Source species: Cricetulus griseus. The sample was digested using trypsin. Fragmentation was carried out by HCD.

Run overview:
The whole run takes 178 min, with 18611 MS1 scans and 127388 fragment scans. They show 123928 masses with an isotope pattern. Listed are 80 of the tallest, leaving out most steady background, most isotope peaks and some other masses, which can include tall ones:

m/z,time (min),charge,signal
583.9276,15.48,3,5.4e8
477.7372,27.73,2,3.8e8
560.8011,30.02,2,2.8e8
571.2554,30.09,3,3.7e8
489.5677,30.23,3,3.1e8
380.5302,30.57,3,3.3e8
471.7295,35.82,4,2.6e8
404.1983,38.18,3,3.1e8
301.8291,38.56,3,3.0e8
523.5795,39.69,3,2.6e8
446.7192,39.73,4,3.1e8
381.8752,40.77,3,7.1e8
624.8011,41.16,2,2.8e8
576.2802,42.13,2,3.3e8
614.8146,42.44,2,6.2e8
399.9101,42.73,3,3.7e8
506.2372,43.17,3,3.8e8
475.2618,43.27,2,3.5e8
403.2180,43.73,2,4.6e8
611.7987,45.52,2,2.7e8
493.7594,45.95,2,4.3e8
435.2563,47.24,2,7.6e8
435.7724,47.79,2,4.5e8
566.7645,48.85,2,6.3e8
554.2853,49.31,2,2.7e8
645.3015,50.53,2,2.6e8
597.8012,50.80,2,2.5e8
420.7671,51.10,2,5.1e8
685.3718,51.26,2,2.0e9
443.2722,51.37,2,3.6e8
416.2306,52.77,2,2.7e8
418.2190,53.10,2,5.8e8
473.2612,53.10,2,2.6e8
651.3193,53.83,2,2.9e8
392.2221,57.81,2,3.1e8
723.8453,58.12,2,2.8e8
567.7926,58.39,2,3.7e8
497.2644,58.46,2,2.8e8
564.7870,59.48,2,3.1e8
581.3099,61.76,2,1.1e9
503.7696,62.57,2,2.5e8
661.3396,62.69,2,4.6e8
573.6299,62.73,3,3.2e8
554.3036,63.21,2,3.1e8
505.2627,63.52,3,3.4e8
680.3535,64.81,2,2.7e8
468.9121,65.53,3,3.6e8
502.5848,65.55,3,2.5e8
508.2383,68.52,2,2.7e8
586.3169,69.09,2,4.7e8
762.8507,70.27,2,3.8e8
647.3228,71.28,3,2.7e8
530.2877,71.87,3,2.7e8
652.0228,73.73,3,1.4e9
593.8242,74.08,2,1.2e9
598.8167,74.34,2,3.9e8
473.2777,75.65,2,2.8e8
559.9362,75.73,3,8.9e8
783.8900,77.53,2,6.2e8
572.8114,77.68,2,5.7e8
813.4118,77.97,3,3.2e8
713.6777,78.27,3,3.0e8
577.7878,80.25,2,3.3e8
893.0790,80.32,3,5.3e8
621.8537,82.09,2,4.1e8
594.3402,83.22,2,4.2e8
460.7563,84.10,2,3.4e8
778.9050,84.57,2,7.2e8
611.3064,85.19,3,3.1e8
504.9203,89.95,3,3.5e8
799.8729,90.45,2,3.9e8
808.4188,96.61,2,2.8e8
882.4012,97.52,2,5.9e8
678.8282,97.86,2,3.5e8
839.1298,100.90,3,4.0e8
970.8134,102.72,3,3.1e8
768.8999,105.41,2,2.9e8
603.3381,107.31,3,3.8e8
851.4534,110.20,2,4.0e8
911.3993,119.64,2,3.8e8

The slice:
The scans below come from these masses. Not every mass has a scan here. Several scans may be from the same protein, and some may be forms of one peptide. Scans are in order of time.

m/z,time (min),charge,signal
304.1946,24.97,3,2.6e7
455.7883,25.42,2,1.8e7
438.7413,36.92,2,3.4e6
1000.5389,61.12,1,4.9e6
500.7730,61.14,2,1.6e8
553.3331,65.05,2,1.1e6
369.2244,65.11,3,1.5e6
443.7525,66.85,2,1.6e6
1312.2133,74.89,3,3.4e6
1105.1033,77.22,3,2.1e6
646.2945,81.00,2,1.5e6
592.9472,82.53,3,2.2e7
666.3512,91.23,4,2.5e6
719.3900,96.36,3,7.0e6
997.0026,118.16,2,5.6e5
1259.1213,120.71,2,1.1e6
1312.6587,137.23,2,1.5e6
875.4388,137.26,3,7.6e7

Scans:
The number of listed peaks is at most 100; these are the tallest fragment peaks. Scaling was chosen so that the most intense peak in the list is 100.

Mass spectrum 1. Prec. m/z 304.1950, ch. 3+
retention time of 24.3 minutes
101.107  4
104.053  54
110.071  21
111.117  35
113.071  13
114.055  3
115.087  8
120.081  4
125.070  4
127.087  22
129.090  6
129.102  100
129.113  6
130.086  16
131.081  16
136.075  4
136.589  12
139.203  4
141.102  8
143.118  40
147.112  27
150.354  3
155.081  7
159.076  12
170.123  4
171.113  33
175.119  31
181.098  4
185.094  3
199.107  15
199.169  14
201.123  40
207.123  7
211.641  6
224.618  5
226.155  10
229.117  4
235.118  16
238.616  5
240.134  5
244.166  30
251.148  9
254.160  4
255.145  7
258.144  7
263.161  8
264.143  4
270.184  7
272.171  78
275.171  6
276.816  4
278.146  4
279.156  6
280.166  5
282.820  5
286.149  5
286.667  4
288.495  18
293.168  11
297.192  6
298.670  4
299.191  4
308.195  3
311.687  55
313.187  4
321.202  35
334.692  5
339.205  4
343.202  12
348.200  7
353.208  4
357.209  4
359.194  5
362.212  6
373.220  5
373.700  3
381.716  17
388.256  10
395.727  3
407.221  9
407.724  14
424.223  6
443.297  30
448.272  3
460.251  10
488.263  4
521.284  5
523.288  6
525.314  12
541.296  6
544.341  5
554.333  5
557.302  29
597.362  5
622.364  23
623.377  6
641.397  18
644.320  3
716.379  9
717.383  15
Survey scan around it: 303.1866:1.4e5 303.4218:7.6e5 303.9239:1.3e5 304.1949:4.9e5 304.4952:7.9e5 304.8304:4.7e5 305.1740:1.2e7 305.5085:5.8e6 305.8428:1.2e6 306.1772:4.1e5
Call: VAVPTPAKK
Confidence: near certain
From: Nucleolin (Ncl, A0A8C2QPD9)
Peak identities: 101.107 -> imm(K); 129.102 -> y1-H2O; 130.086 -> y1-NH3; 143.118 -> a2; 147.112 -> y1; 171.113 -> b2; 270.184 -> b3; 321.202 -> y6^2; 443.297 -> y4; 544.341 -> y5; 641.397 -> y6
Another precursor seems to contribute: DLKPSTPR (3+, m/z 305.17): 175.119 -> y1; 229.117 -> b2; 272.171 -> y2; 373.220 -> y3; 460.251 -> y4; 541.296 -> b5; 557.302 -> y5

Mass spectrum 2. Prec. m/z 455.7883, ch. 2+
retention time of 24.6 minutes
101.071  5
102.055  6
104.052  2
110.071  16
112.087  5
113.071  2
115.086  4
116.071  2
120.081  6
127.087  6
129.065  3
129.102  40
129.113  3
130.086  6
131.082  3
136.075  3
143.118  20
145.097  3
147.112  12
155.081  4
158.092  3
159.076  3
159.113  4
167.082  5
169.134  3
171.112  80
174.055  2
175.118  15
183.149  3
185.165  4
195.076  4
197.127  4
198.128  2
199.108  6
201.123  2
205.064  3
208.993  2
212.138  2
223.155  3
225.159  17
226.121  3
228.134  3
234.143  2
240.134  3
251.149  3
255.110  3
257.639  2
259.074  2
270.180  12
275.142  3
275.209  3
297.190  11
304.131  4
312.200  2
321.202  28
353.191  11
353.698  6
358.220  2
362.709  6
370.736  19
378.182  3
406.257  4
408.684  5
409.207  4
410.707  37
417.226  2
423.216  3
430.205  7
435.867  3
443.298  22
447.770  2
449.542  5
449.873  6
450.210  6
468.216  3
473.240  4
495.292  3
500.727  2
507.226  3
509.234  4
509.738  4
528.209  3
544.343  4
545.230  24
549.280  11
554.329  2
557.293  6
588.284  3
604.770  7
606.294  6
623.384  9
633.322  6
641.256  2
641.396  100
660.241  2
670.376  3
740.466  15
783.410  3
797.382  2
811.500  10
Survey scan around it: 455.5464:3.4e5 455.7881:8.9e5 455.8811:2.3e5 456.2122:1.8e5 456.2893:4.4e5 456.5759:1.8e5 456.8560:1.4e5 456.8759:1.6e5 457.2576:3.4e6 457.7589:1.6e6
Same neutral mass as scan 1, in a different charge state and at about the same time. The peaks in common include scan 1's b2, b3, y1, y4, y5, y6 and y6^2.
Call: VAVPTPAKK
Confidence: near certain
From: Nucleolin (Ncl, A0A8C2QPD9)
Peak identities: 129.102 -> y1-H2O; 130.086 -> y1-NH3; 143.118 -> a2; 147.112 -> y1; 169.134 -> VP-CO internal; 171.112 -> b2; 197.127 -> VP internal; 199.108 -> PT internal; 270.180 -> b3; 275.209 -> y2; 297.190 -> PAK internal; 312.200 -> y6-H2O^2; 321.202 -> y6^2; 370.736 -> y7^2; 406.257 -> y8^2; 443.298 -> y4; 495.292 -> PTPAK internal; 544.343 -> y5; 623.384 -> y6-H2O; 641.396 -> y6; 740.466 -> y7; 811.500 -> y8

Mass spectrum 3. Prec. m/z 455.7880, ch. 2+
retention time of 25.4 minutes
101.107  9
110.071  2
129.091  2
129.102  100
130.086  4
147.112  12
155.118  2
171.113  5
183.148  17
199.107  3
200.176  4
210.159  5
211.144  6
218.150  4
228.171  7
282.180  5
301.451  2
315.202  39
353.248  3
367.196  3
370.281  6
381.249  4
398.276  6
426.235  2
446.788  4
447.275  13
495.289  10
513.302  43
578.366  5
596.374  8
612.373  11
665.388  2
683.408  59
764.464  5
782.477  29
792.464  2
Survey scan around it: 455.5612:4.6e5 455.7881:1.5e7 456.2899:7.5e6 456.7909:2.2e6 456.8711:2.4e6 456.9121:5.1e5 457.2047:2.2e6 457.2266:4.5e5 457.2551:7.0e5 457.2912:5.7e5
Call: KVAVPTPAK
Confidence: near certain
From: Nucleolin (Ncl, A0A8C2QPD9)
Peak identities: 101.107 -> a1; 129.102 -> y1-H2O; 130.086 -> y1-NH3; 147.112 -> y1; 171.113 -> VA internal; 199.107 -> PT internal; 200.176 -> a2; 210.159 -> b2-H2O; 211.144 -> b2-NH3; 218.150 -> y2; 228.171 -> b2; 282.180 -> b3-NH3; 315.202 -> y3; 367.196 -> PTPA internal; 370.281 -> a4; 381.249 -> b4-NH3; 398.276 -> b4; 446.788 -> precursor-H2O^2; 447.275 -> precursor-NH3^2; 495.289 -> y5-H2O; 513.302 -> y5; 578.366 -> b6-H2O; 596.374 -> b6; 612.373 -> y6; 683.408 -> y7; 764.464 -> b8; 782.477 -> y8

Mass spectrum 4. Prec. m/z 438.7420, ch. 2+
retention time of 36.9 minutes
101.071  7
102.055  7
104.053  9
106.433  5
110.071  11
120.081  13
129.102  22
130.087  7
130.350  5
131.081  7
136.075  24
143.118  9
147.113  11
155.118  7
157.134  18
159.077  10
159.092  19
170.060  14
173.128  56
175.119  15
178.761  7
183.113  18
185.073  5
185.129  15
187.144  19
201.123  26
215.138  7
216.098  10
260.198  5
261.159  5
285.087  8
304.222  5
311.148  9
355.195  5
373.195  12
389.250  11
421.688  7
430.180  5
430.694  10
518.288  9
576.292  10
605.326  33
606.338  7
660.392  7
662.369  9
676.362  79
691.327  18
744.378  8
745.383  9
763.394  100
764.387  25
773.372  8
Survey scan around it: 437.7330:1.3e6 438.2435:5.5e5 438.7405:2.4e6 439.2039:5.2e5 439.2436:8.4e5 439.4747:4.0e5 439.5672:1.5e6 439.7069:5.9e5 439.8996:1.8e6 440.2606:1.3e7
Call: LSASETLR
Confidence: near certain
From: 28S ribosomal protein S36, mitochondrial (Kgd4, A0A8C2MFV4)
Peak identities: 102.055 -> imm(E); 131.081 -> SA-CO internal; 159.077 -> SA internal; 173.128 -> a2; 175.119 -> y1; 183.113 -> b2-H2O; 187.144 -> TL-CO internal; 201.123 -> b2; 215.138 -> TL internal; 373.195 -> y7-H2O^2; 389.250 -> y3; 518.288 -> y4; 605.326 -> y5; 676.362 -> y6; 745.383 -> y7-H2O; 763.394 -> y7

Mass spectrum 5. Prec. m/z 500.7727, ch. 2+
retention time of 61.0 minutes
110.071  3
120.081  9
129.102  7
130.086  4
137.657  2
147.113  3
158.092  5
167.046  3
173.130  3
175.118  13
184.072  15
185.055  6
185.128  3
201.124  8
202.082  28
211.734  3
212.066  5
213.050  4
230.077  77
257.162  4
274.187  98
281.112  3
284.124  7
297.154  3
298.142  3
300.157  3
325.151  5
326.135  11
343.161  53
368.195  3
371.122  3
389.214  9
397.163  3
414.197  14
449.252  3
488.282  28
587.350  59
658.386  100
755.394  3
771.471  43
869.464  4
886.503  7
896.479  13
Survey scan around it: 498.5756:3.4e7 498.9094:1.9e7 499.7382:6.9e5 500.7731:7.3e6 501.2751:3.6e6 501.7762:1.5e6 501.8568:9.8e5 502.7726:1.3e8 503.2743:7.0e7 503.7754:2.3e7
Call: NDLAVVDVR
Confidence: near certain
From: Nucleolin (Ncl, A0A8C2QPD9)
Peak identities: 158.092 -> y1-NH3; 175.118 -> y1; 185.128 -> LA internal; 202.082 -> a2; 212.066 -> b2-H2O; 213.050 -> b2-NH3; 230.077 -> b2; 257.162 -> y2-NH3; 274.187 -> y2; 300.157 -> DLA internal; 325.151 -> b3-H2O; 326.135 -> b3-NH3; 343.161 -> b3; 389.214 -> y3; 414.197 -> b4; 488.282 -> y4; 587.350 -> y5; 658.386 -> y6; 771.471 -> y7; 869.464 -> y8-NH3; 886.503 -> y8

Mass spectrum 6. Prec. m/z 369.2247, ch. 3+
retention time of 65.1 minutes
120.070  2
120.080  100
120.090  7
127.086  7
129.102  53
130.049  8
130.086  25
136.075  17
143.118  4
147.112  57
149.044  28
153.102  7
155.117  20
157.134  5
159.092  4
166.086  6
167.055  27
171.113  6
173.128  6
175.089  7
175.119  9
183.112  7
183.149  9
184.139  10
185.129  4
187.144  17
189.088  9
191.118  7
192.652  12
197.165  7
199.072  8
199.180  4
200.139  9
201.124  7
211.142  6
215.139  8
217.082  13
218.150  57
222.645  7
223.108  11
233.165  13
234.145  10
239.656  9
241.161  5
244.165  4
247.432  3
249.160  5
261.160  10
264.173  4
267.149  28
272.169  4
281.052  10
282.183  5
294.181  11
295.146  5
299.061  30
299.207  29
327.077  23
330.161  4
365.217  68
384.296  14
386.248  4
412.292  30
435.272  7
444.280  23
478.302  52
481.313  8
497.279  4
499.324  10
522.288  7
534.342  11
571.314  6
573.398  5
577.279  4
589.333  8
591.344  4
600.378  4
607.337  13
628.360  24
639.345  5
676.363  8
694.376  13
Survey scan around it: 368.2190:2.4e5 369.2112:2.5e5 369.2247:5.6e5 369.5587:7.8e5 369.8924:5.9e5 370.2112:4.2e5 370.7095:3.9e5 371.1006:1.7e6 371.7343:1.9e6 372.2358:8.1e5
Call: KVAISELFAK
Confidence: near certain
From: Nucleolin (Ncl, A0A8C2QPD9)
Peak identities: 120.080 -> imm(F); 129.102 -> y1-H2O; 130.086 -> y1-NH3; 143.118 -> VA-CO internal; 147.112 -> y1; 157.134 -> AI-CO internal; 171.113 -> VA internal; 183.112 -> y3^2; 185.129 -> AI internal; 189.088 -> SE-CO internal; 199.072 -> SE-H2O internal; 200.139 -> y2-H2O; 201.124 -> y2-NH3; 211.142 -> b2-NH3; 217.082 -> SE internal; 218.150 -> y2; 233.165 -> LF-CO internal; 239.656 -> y4^2; 241.161 -> b5-H2O^2; 261.160 -> LF internal; 282.183 -> b3-NH3; 299.207 -> b3; 365.217 -> y3; 384.296 -> a4; 412.292 -> b4; 478.302 -> y4; 481.313 -> b5-H2O; 499.324 -> b5; 589.333 -> y5-H2O; 607.337 -> y5; 628.360 -> b6; 676.363 -> y6-H2O; 694.376 -> y6

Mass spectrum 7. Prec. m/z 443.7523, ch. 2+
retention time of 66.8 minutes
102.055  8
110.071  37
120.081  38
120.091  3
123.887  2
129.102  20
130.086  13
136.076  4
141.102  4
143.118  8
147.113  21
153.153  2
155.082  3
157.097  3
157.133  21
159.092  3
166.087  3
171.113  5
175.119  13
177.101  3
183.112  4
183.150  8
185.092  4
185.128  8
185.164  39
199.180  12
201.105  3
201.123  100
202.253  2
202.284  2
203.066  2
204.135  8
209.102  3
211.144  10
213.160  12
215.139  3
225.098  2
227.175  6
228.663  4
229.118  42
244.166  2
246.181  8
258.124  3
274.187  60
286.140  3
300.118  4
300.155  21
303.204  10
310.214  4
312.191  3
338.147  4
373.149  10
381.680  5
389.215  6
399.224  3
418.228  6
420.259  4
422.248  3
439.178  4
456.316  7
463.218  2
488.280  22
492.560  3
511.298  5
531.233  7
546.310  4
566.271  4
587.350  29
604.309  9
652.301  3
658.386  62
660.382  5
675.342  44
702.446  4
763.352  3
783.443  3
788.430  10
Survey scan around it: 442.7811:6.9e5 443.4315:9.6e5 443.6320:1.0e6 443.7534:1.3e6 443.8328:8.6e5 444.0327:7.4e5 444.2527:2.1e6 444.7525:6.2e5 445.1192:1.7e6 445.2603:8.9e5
Relative to scan 5, this peptide measures about 114.04 Da lighter. Recurring here: scan 5's y1, y2, y3, y4, y5 and y6. Moved by the same mass: scan 5's b3 to 229.118 (b2 here), b4 to 300.155 (b3 here).
Call: DLAVVDVR
Confidence: near certain
From: Nucleolin (Ncl, A0A8C2QPD9)
Peak identities: 143.118 -> AV-CO internal; 157.133 -> LA-CO internal; 171.113 -> AV internal; 175.119 -> y1; 185.128 -> LA internal; 201.123 -> a2; 229.118 -> b2; 274.187 -> y2; 300.155 -> b3; 389.215 -> y3; 399.224 -> b4; 488.280 -> y4; 587.350 -> y5; 658.386 -> y6

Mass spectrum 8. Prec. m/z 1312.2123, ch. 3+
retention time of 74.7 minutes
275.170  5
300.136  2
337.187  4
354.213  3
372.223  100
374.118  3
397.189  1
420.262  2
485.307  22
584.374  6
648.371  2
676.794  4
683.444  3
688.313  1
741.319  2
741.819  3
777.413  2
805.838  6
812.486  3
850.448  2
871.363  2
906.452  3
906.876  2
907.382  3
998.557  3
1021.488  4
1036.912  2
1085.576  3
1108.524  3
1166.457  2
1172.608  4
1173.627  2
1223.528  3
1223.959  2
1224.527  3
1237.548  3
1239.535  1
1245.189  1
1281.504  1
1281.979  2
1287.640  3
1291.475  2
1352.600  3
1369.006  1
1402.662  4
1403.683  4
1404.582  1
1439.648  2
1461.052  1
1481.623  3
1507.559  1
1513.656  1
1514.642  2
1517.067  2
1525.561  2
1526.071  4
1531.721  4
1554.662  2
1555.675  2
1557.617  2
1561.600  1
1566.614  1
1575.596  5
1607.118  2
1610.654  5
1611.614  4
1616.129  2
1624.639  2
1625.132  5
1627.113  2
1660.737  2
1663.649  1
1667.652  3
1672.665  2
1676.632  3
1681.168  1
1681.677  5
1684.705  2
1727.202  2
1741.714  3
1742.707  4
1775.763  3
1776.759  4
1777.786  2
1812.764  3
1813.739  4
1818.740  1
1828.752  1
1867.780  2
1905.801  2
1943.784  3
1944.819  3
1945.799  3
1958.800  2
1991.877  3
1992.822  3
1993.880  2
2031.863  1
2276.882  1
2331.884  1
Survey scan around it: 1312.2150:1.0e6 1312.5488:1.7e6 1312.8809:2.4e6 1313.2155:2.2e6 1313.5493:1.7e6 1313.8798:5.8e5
Call: MAPPPKEVEEDSEDEEMSEDEEDDSSGEEVVIPQK
Confidence: near certain
From: Nucleolin (Ncl, A0A8C2QPD9)
Peak identities: 275.170 -> y2; 300.136 -> b3; 354.213 -> y3-H2O; 372.223 -> y3; 374.118 -> EED internal; 397.189 -> b4; 420.262 -> PPPK internal; 485.307 -> y4; 584.374 -> y5; 648.371 -> PPPKEV internal; 683.444 -> y6; 812.486 -> y7; 850.448 -> b8; 906.876 -> b16^2; 907.382 -> b16^2 iso1; 998.557 -> y9; 1085.576 -> y10; 1108.524 -> b10; 1172.608 -> y11; 1287.640 -> y12; 1402.662 -> y13; 1439.648 -> b13; 1531.721 -> y14; 1554.662 -> b14; 1555.675 -> b14 iso1; 1660.737 -> y15; 1775.763 -> y16; 1776.759 -> y16 iso1; 1812.764 -> b16; 1943.784 -> b17; 1991.877 -> y18

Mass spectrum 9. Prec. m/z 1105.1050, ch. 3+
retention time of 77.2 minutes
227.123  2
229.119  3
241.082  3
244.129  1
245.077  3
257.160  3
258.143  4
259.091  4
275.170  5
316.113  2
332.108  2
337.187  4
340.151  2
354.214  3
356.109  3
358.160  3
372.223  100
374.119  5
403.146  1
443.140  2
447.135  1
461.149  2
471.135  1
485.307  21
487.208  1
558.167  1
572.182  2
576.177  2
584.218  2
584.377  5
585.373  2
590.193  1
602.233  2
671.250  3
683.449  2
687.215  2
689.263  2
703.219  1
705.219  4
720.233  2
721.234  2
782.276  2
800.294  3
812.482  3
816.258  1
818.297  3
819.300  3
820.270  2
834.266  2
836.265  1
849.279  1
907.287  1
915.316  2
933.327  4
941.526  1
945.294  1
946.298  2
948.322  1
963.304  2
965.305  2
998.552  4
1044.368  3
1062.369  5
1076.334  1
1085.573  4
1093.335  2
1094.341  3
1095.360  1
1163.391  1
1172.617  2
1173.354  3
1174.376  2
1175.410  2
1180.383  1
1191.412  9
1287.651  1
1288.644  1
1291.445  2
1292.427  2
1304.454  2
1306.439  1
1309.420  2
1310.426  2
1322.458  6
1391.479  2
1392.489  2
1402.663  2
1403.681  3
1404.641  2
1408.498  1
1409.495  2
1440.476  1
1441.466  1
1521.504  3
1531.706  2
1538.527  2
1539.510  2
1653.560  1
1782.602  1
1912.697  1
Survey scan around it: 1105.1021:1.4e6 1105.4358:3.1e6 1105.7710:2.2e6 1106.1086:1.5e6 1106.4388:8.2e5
Against scan 8, the neutral mass is about 621.32 Da lighter. The peaks in common include that scan's y6, y7, y9, y10, y11, y12, y13 and y14. Moved by the same mass: that scan's b8 to 229.119 (b2 here), b10 to 487.208 (b4 here), b14 to 933.327 (b8 here), b17 to 1322.458 (b11 here).
Call: EVEEDSEDEEMSEDEEDDSSGEEVVIPQK
Confidence: near certain
From: Nucleolin (Ncl, A0A8C2QPD9)
Peak identities: 229.119 -> b2; 241.082 -> EE-H2O internal; 245.077 -> ED internal; 257.160 -> y2-H2O; 258.143 -> y2-NH3; 259.091 -> EE internal; 275.170 -> y2; 316.113 -> GEE internal; 332.108 -> EDS internal; 340.151 -> b3-H2O; 354.214 -> y3-H2O; 356.109 -> EED-H2O internal; 358.160 -> b3; 372.223 -> y3; 374.119 -> EED internal; 403.146 -> SGEE internal; 447.135 -> DSED internal; 461.149 -> EEDS internal; 485.307 -> y4; 487.208 -> b4; 584.218 -> b5-H2O; 584.377 -> y5; 602.233 -> b5; 671.250 -> b6-H2O; 683.449 -> y6; 689.263 -> b6; 800.294 -> b7-H2O; 812.482 -> y7; 818.297 -> b7; 915.316 -> b8-H2O; 933.327 -> b8; 941.526 -> y8; 998.552 -> y9; 1044.368 -> b9-H2O; 1062.369 -> b9; 1085.573 -> y10; 1172.617 -> y11; 1191.412 -> b10; 1287.651 -> y12; 1288.644 -> y12 iso1; 1304.454 -> b11-H2O; 1322.458 -> b11; 1391.479 -> b12-H2O; 1392.489 -> b12-H2O iso1; 1402.663 -> y13; 1409.495 -> b12; 1531.706 -> y14; 1538.527 -> b13; 1653.560 -> b14; 1782.602 -> b15

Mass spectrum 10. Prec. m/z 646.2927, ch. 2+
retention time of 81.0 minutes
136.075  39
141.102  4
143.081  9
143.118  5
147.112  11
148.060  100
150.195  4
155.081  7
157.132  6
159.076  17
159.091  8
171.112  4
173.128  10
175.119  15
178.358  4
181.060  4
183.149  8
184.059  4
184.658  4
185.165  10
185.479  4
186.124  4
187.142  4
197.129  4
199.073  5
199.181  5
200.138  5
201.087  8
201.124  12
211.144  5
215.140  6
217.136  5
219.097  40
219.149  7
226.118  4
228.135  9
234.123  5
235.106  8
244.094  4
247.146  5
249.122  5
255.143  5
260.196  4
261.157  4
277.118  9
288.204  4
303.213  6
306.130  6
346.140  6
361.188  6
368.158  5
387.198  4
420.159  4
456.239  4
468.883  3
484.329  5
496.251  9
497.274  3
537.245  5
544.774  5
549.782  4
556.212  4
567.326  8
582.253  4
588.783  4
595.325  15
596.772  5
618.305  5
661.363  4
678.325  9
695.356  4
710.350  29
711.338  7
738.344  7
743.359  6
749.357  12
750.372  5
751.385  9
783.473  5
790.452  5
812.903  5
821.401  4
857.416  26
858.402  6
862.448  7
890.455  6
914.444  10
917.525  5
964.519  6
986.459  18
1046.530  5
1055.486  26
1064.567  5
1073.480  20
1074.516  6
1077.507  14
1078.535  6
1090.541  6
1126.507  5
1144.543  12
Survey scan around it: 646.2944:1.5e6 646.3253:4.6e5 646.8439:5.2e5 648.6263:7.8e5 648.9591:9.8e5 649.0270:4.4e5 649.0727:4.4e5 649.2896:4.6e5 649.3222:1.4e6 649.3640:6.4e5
Call: KFGYVDFESAE
Confidence: near certain
From: Nucleolin (Ncl, A0A8C2QPD9)
Peak identities: 136.075 -> imm(Y); 148.060 -> y1; 159.076 -> SA internal; 201.087 -> y2-H2O; 219.097 -> y2; 249.122 -> FE-CO internal; 277.118 -> FE internal; 306.130 -> y3; 368.158 -> FGY internal; 496.251 -> b4; 537.245 -> b9^2; 567.326 -> a5; 595.325 -> b5; 710.350 -> b6; 857.416 -> b7; 986.459 -> b8; 1055.486 -> b9-H2O; 1073.480 -> b9; 1126.507 -> b10-H2O; 1144.543 -> b10

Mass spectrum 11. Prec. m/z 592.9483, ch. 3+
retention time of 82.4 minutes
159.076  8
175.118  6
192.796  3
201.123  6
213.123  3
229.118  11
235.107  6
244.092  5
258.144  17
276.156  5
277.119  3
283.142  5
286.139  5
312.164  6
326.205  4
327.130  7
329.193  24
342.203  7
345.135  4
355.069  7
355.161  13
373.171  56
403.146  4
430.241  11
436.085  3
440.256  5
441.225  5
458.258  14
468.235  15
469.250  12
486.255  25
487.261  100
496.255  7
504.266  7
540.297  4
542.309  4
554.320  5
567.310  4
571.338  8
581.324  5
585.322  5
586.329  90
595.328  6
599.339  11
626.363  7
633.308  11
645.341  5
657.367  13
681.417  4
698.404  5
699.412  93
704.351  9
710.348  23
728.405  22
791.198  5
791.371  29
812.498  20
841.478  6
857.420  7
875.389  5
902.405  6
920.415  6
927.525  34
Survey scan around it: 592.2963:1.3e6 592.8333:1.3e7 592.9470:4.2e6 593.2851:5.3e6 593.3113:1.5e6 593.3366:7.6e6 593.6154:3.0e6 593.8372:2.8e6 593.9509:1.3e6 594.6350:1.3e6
Against scan 10, the neutral mass is about 485.25 Da heavier. Shared peaks include that scan's b4, b5, b6 and b7. Moved by the same mass: that scan's y1 to 633.308 (y5 here), y2 to 704.351 (y6 here), y3 to 791.371 (y7 here).
Call: KFGYVDFESAEDLEK
Confidence: near certain
From: Nucleolin (Ncl, A0A8C2QPD9)
Peak identities: 258.144 -> y2-H2O; 276.156 -> y2; 486.255 -> y4-H2O; 496.255 -> b4; 504.266 -> y4; 595.328 -> b5; 633.308 -> y5; 704.351 -> y6; 710.348 -> b6; 791.371 -> y7; 857.420 -> b7; 902.405 -> y8-H2O; 920.415 -> y8
Another precursor seems to contribute: SGIDILVGTPGR (2+, m/z 592.83): 175.118 -> y1; 329.193 -> y3; 373.171 -> b4; 430.241 -> y4; 487.261 -> y5; 586.329 -> y6; 599.339 -> b6; 698.404 -> b7; 699.412 -> y7; 812.498 -> y8; 927.525 -> y9

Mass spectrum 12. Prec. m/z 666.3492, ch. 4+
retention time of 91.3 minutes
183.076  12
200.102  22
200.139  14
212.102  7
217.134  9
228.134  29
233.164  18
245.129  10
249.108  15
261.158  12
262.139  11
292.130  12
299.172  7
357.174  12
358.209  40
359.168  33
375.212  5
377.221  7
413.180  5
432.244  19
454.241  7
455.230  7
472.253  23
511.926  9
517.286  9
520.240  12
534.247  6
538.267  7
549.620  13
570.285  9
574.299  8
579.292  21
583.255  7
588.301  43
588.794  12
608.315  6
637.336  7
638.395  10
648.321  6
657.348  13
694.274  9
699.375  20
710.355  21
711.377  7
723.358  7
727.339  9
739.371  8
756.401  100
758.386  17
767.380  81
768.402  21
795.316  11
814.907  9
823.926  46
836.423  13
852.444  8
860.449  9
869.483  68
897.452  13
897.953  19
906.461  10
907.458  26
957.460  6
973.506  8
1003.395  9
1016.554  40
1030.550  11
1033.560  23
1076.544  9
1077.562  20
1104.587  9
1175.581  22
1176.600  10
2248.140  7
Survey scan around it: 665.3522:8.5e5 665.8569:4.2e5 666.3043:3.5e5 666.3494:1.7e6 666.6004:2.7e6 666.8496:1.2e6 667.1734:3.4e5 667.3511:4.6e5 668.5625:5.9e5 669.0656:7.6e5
Call: KQKVEGSESTTPFNLFIGNLNPNK
Confidence: very likely
From: Nucleolin (Ncl, A0A8C2QPD9)
Peak identities: 200.139 -> NL-CO internal; 212.102 -> NP internal; 217.134 -> PF-CO internal; 228.134 -> NL internal; 245.129 -> PF internal; 261.158 -> y2; 358.209 -> y3; 454.241 -> y4-H2O; 455.230 -> y4-NH3; 472.253 -> y4; 511.926 -> b14^3; 549.620 -> b15^3; 579.292 -> b11-H2O^2; 588.301 -> b11^2; 699.375 -> y6; 710.355 -> b13^2; 739.371 -> y7-NH3; 756.401 -> y7; 758.386 -> b14-H2O^2; 767.380 -> b14^2; 814.907 -> b15-H2O^2; 823.926 -> b15^2; 869.483 -> y8; 897.452 -> b16^2; 897.953 -> b16^2 iso1; 973.506 -> b9; 1016.554 -> y9; 1175.581 -> b11

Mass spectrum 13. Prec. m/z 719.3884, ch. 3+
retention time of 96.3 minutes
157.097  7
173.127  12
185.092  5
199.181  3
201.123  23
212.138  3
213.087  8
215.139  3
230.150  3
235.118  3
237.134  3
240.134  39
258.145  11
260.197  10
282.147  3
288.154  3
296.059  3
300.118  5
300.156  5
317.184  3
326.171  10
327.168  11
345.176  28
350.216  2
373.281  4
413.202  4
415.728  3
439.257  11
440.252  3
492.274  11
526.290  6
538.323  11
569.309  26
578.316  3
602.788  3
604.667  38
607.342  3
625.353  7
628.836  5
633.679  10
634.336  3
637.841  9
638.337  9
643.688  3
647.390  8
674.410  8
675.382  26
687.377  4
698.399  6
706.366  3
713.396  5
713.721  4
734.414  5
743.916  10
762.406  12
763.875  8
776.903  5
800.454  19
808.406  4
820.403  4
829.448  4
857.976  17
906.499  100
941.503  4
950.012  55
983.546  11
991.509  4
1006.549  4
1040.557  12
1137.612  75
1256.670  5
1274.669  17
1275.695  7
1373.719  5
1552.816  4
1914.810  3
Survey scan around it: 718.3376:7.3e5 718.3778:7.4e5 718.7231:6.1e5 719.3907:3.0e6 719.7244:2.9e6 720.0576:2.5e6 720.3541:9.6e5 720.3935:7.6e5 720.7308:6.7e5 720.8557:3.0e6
Call: GSISPDLLVHPGPPDTAEILK
Confidence: near certain
From: 28S ribosomal protein S36, mitochondrial (Kgd4, A0A8C2MFV4)
Peak identities: 157.097 -> SP-CO internal; 173.127 -> SI-CO internal; 185.092 -> SP internal; 201.123 -> SI internal; 213.087 -> PD internal; 230.150 -> a3; 235.118 -> HP internal; 237.134 -> VH internal; 240.134 -> b3-H2O; 258.145 -> b3; 260.197 -> y2; 288.154 -> SIS internal; 300.118 -> SPD internal; 317.184 -> a4; 326.171 -> PDL internal; 327.168 -> b4-H2O; 345.176 -> b4; 350.216 -> LVH internal; 373.281 -> y3; 413.202 -> ISPD internal; 439.257 -> PDLL internal; 492.274 -> y9^2; 538.323 -> PDLLV internal; 569.309 -> y11^2; 578.316 -> b12-H2O^2; 628.836 -> y12-H2O^2; 633.679 -> y18^3; 637.841 -> y12^2; 674.410 -> y6; 675.382 -> PDLLVH internal; 687.377 -> y13^2; 713.396 -> precursor-H2O^3; 713.721 -> precursor-NH3^3; 743.916 -> y14^2; 800.454 -> y15^2; 857.976 -> y16^2; 906.499 -> y17^2; 941.503 -> y18-NH3^2; 950.012 -> y18^2; 983.546 -> y9; 1006.549 -> y19^2; 1040.557 -> y10; 1137.612 -> y11; 1256.670 -> y12-H2O; 1274.669 -> y12

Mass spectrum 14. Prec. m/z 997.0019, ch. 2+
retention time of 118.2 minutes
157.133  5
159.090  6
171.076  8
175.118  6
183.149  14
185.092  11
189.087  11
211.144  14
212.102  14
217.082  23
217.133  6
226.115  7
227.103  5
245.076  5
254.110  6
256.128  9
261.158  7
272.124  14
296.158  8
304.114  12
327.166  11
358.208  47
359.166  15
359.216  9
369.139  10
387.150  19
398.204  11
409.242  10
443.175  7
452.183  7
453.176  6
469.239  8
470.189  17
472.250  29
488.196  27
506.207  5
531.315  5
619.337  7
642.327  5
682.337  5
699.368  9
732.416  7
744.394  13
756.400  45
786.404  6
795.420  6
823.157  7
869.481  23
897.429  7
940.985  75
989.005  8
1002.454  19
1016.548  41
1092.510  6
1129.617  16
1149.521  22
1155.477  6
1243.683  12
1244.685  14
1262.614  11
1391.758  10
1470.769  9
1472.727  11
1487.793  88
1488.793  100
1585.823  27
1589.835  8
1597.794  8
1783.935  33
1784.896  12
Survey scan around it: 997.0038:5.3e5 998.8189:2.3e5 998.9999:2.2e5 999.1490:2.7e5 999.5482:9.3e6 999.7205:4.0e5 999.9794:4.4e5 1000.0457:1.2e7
Compared with scan 12, the neutral mass is about 669.38 Da lighter. Recurring here: that scan's y2, y3, y4, y6, y7, y8 and y9. Moved by the same mass: that scan's b11 to 506.207 (b5 here).
Call: SESTTPFNLFIGNLNPNK
Confidence: near certain
From: Nucleolin (Ncl, A0A8C2QPD9)
Peak identities: 189.087 -> a2; 217.082 -> b2; 261.158 -> y2; 304.114 -> b3; 358.208 -> y3; 387.150 -> b4-H2O; 472.250 -> y4; 488.196 -> b5-H2O; 506.207 -> b5; 699.368 -> y6; 744.394 -> y13^2; 756.400 -> y7; 786.404 -> y14-NH3^2; 869.481 -> y8; 1016.548 -> y9; 1129.617 -> y10; 1243.683 -> y11; 1244.685 -> y11 iso1; 1470.769 -> y13-NH3; 1487.793 -> y13; 1488.793 -> y13 iso1

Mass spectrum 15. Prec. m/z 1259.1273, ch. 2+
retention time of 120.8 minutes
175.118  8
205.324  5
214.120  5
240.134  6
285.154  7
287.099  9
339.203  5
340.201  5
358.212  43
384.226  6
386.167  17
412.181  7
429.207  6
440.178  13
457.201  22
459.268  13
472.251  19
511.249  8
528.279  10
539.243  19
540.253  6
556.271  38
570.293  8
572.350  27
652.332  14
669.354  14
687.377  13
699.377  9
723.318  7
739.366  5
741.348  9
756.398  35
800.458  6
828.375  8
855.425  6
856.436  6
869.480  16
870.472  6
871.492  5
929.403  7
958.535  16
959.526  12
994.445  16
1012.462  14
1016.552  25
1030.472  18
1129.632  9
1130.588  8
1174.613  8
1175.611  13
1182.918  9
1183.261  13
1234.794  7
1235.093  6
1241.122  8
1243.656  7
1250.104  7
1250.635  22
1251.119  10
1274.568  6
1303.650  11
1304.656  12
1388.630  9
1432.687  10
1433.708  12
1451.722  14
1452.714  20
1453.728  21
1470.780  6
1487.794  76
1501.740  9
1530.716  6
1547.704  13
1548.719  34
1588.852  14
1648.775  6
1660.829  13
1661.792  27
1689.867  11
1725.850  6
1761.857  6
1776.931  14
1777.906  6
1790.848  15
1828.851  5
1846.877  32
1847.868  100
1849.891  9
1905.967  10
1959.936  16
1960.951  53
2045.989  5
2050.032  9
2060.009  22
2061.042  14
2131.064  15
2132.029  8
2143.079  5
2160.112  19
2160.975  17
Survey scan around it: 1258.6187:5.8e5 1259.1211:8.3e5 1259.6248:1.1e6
Against scan 12, this peptide measures about 145.13 Da lighter. Shared peaks include that scan's y3, y4, y6, y7, y8 and y9. Moved by the same mass: that scan's b9 to 828.375 (b8 here), b11 to 1030.472 (b10 here).
Call: [-17.0265]-QKVEGSESTTPFNLFIGNLNPNK
Confidence: near certain
From: Nucleolin (Ncl, A0A8C2QPD9)
Peak identities: 240.134 -> b2; 285.154 -> IGN internal; 339.203 -> b3; 358.212 -> y3; 472.251 -> y4; 687.377 -> y12-NH3^2; 699.377 -> y6; 723.318 -> b7-H2O; 739.366 -> y7-NH3; 741.348 -> b7; 756.398 -> y7; 828.375 -> b8; 869.480 -> y8; 929.403 -> b9; 1012.462 -> b10-H2O; 1016.552 -> y9; 1030.472 -> b10; 1129.632 -> y10; 1130.588 -> y21-H2O^2; 1243.656 -> y11; 1250.635 -> precursor-NH3^2; 1274.568 -> b12; 1388.630 -> b13; 1470.780 -> y13-NH3; 1487.794 -> y13; 1501.740 -> b14; 1588.852 -> y14; 1648.775 -> b15; 1689.867 -> y15; 1761.857 -> b16; 1776.931 -> y16; 1905.967 -> y17; 2045.989 -> b19; 2050.032 -> y19

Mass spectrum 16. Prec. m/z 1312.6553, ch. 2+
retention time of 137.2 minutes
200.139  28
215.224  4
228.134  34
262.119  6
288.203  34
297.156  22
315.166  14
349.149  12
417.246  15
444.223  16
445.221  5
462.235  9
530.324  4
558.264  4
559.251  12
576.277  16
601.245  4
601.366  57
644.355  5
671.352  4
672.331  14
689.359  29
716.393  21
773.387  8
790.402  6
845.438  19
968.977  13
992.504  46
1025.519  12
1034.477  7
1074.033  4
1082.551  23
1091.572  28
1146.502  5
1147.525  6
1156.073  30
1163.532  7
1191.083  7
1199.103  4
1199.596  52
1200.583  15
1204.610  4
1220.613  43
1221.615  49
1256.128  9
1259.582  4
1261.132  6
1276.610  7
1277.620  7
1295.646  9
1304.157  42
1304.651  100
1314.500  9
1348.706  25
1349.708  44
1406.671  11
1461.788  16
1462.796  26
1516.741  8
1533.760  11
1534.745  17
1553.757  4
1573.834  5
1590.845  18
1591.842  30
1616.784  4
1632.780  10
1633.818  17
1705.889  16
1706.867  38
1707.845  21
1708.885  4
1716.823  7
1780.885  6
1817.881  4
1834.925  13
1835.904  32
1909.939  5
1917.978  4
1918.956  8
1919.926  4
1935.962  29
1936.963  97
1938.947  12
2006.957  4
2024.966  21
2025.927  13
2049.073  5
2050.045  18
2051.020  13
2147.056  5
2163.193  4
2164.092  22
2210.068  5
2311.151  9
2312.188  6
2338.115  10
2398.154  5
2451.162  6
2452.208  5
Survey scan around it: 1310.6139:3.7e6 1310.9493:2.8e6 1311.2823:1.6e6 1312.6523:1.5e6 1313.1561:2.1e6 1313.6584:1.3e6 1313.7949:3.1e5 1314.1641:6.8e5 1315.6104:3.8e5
Call: NLSFNITEDELKEVFEDALEIR
Confidence: near certain
From: Nucleolin (Ncl, A0A8C2QPD9)
Peak identities: 200.139 -> a2; 228.134 -> b2; 262.119 -> FN internal; 288.203 -> y2; 297.156 -> b3-H2O; 315.166 -> b3; 349.149 -> SFN internal; 417.246 -> y3; 444.223 -> b4-H2O; 462.235 -> b4; 530.324 -> y4; 558.264 -> b5-H2O; 559.251 -> b5-NH3; 576.277 -> b5; 601.366 -> y5; 671.352 -> b6-H2O; 672.331 -> b6-NH3; 689.359 -> b6; 716.393 -> y6; 773.387 -> b7-NH3; 790.402 -> b7; 845.438 -> y7; 992.504 -> y8; 1034.477 -> b9; 1091.572 -> y9; 1146.502 -> b10-NH3; 1163.532 -> b10; 1199.103 -> y20^2; 1220.613 -> y10; 1221.615 -> y10 iso1; 1259.582 -> b11-NH3; 1276.610 -> b11; 1277.620 -> b11 iso1; 1304.157 -> precursor-NH3^2; 1304.651 -> precursor-NH3^2 iso1; 1348.706 -> y11; 1461.788 -> y12; 1462.796 -> y12 iso1; 1533.760 -> b13; 1573.834 -> y13-NH3; 1590.845 -> y13; 1591.842 -> y13 iso1; 1705.889 -> y14; 1817.881 -> y15-NH3; 1834.925 -> y15; 1918.956 -> y16-NH3; 1935.962 -> y16

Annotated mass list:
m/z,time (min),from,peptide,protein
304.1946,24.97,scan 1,VAVPTPAKK,Ncl
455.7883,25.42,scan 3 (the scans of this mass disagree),KVAVPTPAK,Ncl
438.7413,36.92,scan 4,LSASETLR,Kgd4
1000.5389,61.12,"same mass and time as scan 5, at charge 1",NDLAVVDVR,Ncl
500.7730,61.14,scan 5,NDLAVVDVR,Ncl
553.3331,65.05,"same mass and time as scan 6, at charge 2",KVAISELFAK,Ncl
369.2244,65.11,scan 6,KVAISELFAK,Ncl
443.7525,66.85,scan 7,DLAVVDVR,Ncl
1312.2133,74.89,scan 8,MAPPPKEVEEDSEDEEMSEDEEDDSSGEEVVIPQK,Ncl
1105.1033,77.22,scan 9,EVEEDSEDEEMSEDEEDDSSGEEVVIPQK,Ncl
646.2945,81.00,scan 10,KFGYVDFESAE,Ncl
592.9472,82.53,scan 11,KFGYVDFESAEDLEK,Ncl
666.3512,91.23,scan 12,KQKVEGSESTTPFNLFIGNLNPNK,Ncl
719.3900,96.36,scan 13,GSISPDLLVHPGPPDTAEILK,Kgd4
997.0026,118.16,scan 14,SESTTPFNLFIGNLNPNK,Ncl
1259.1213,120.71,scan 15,[-17.0265]-QKVEGSESTTPFNLFIGNLNPNK,Ncl
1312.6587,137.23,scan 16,NLSFNITEDELKEVFEDALEIR,Ncl
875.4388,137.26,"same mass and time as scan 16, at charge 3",NLSFNITEDELKEVFEDALEIR,Ncl

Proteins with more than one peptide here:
- Scans 1, 2, 3, 5, 6, 7, 8, 9, 10, 11, 12, 14, 15 and 16: 13 peptides of Nucleolin (Ncl, A0A8C2QPD9). These scans cover residues 17-51, 71-80, 297-320, 326-344, 350-364 and 401-422 of its 715 residues.
- Scans 4 and 13: 2 peptides of 28S ribosomal protein S36, mitochondrial (Kgd4, A0A8C2MFV4). These scans cover residues 34-41 and 58-78 of its 103 residues.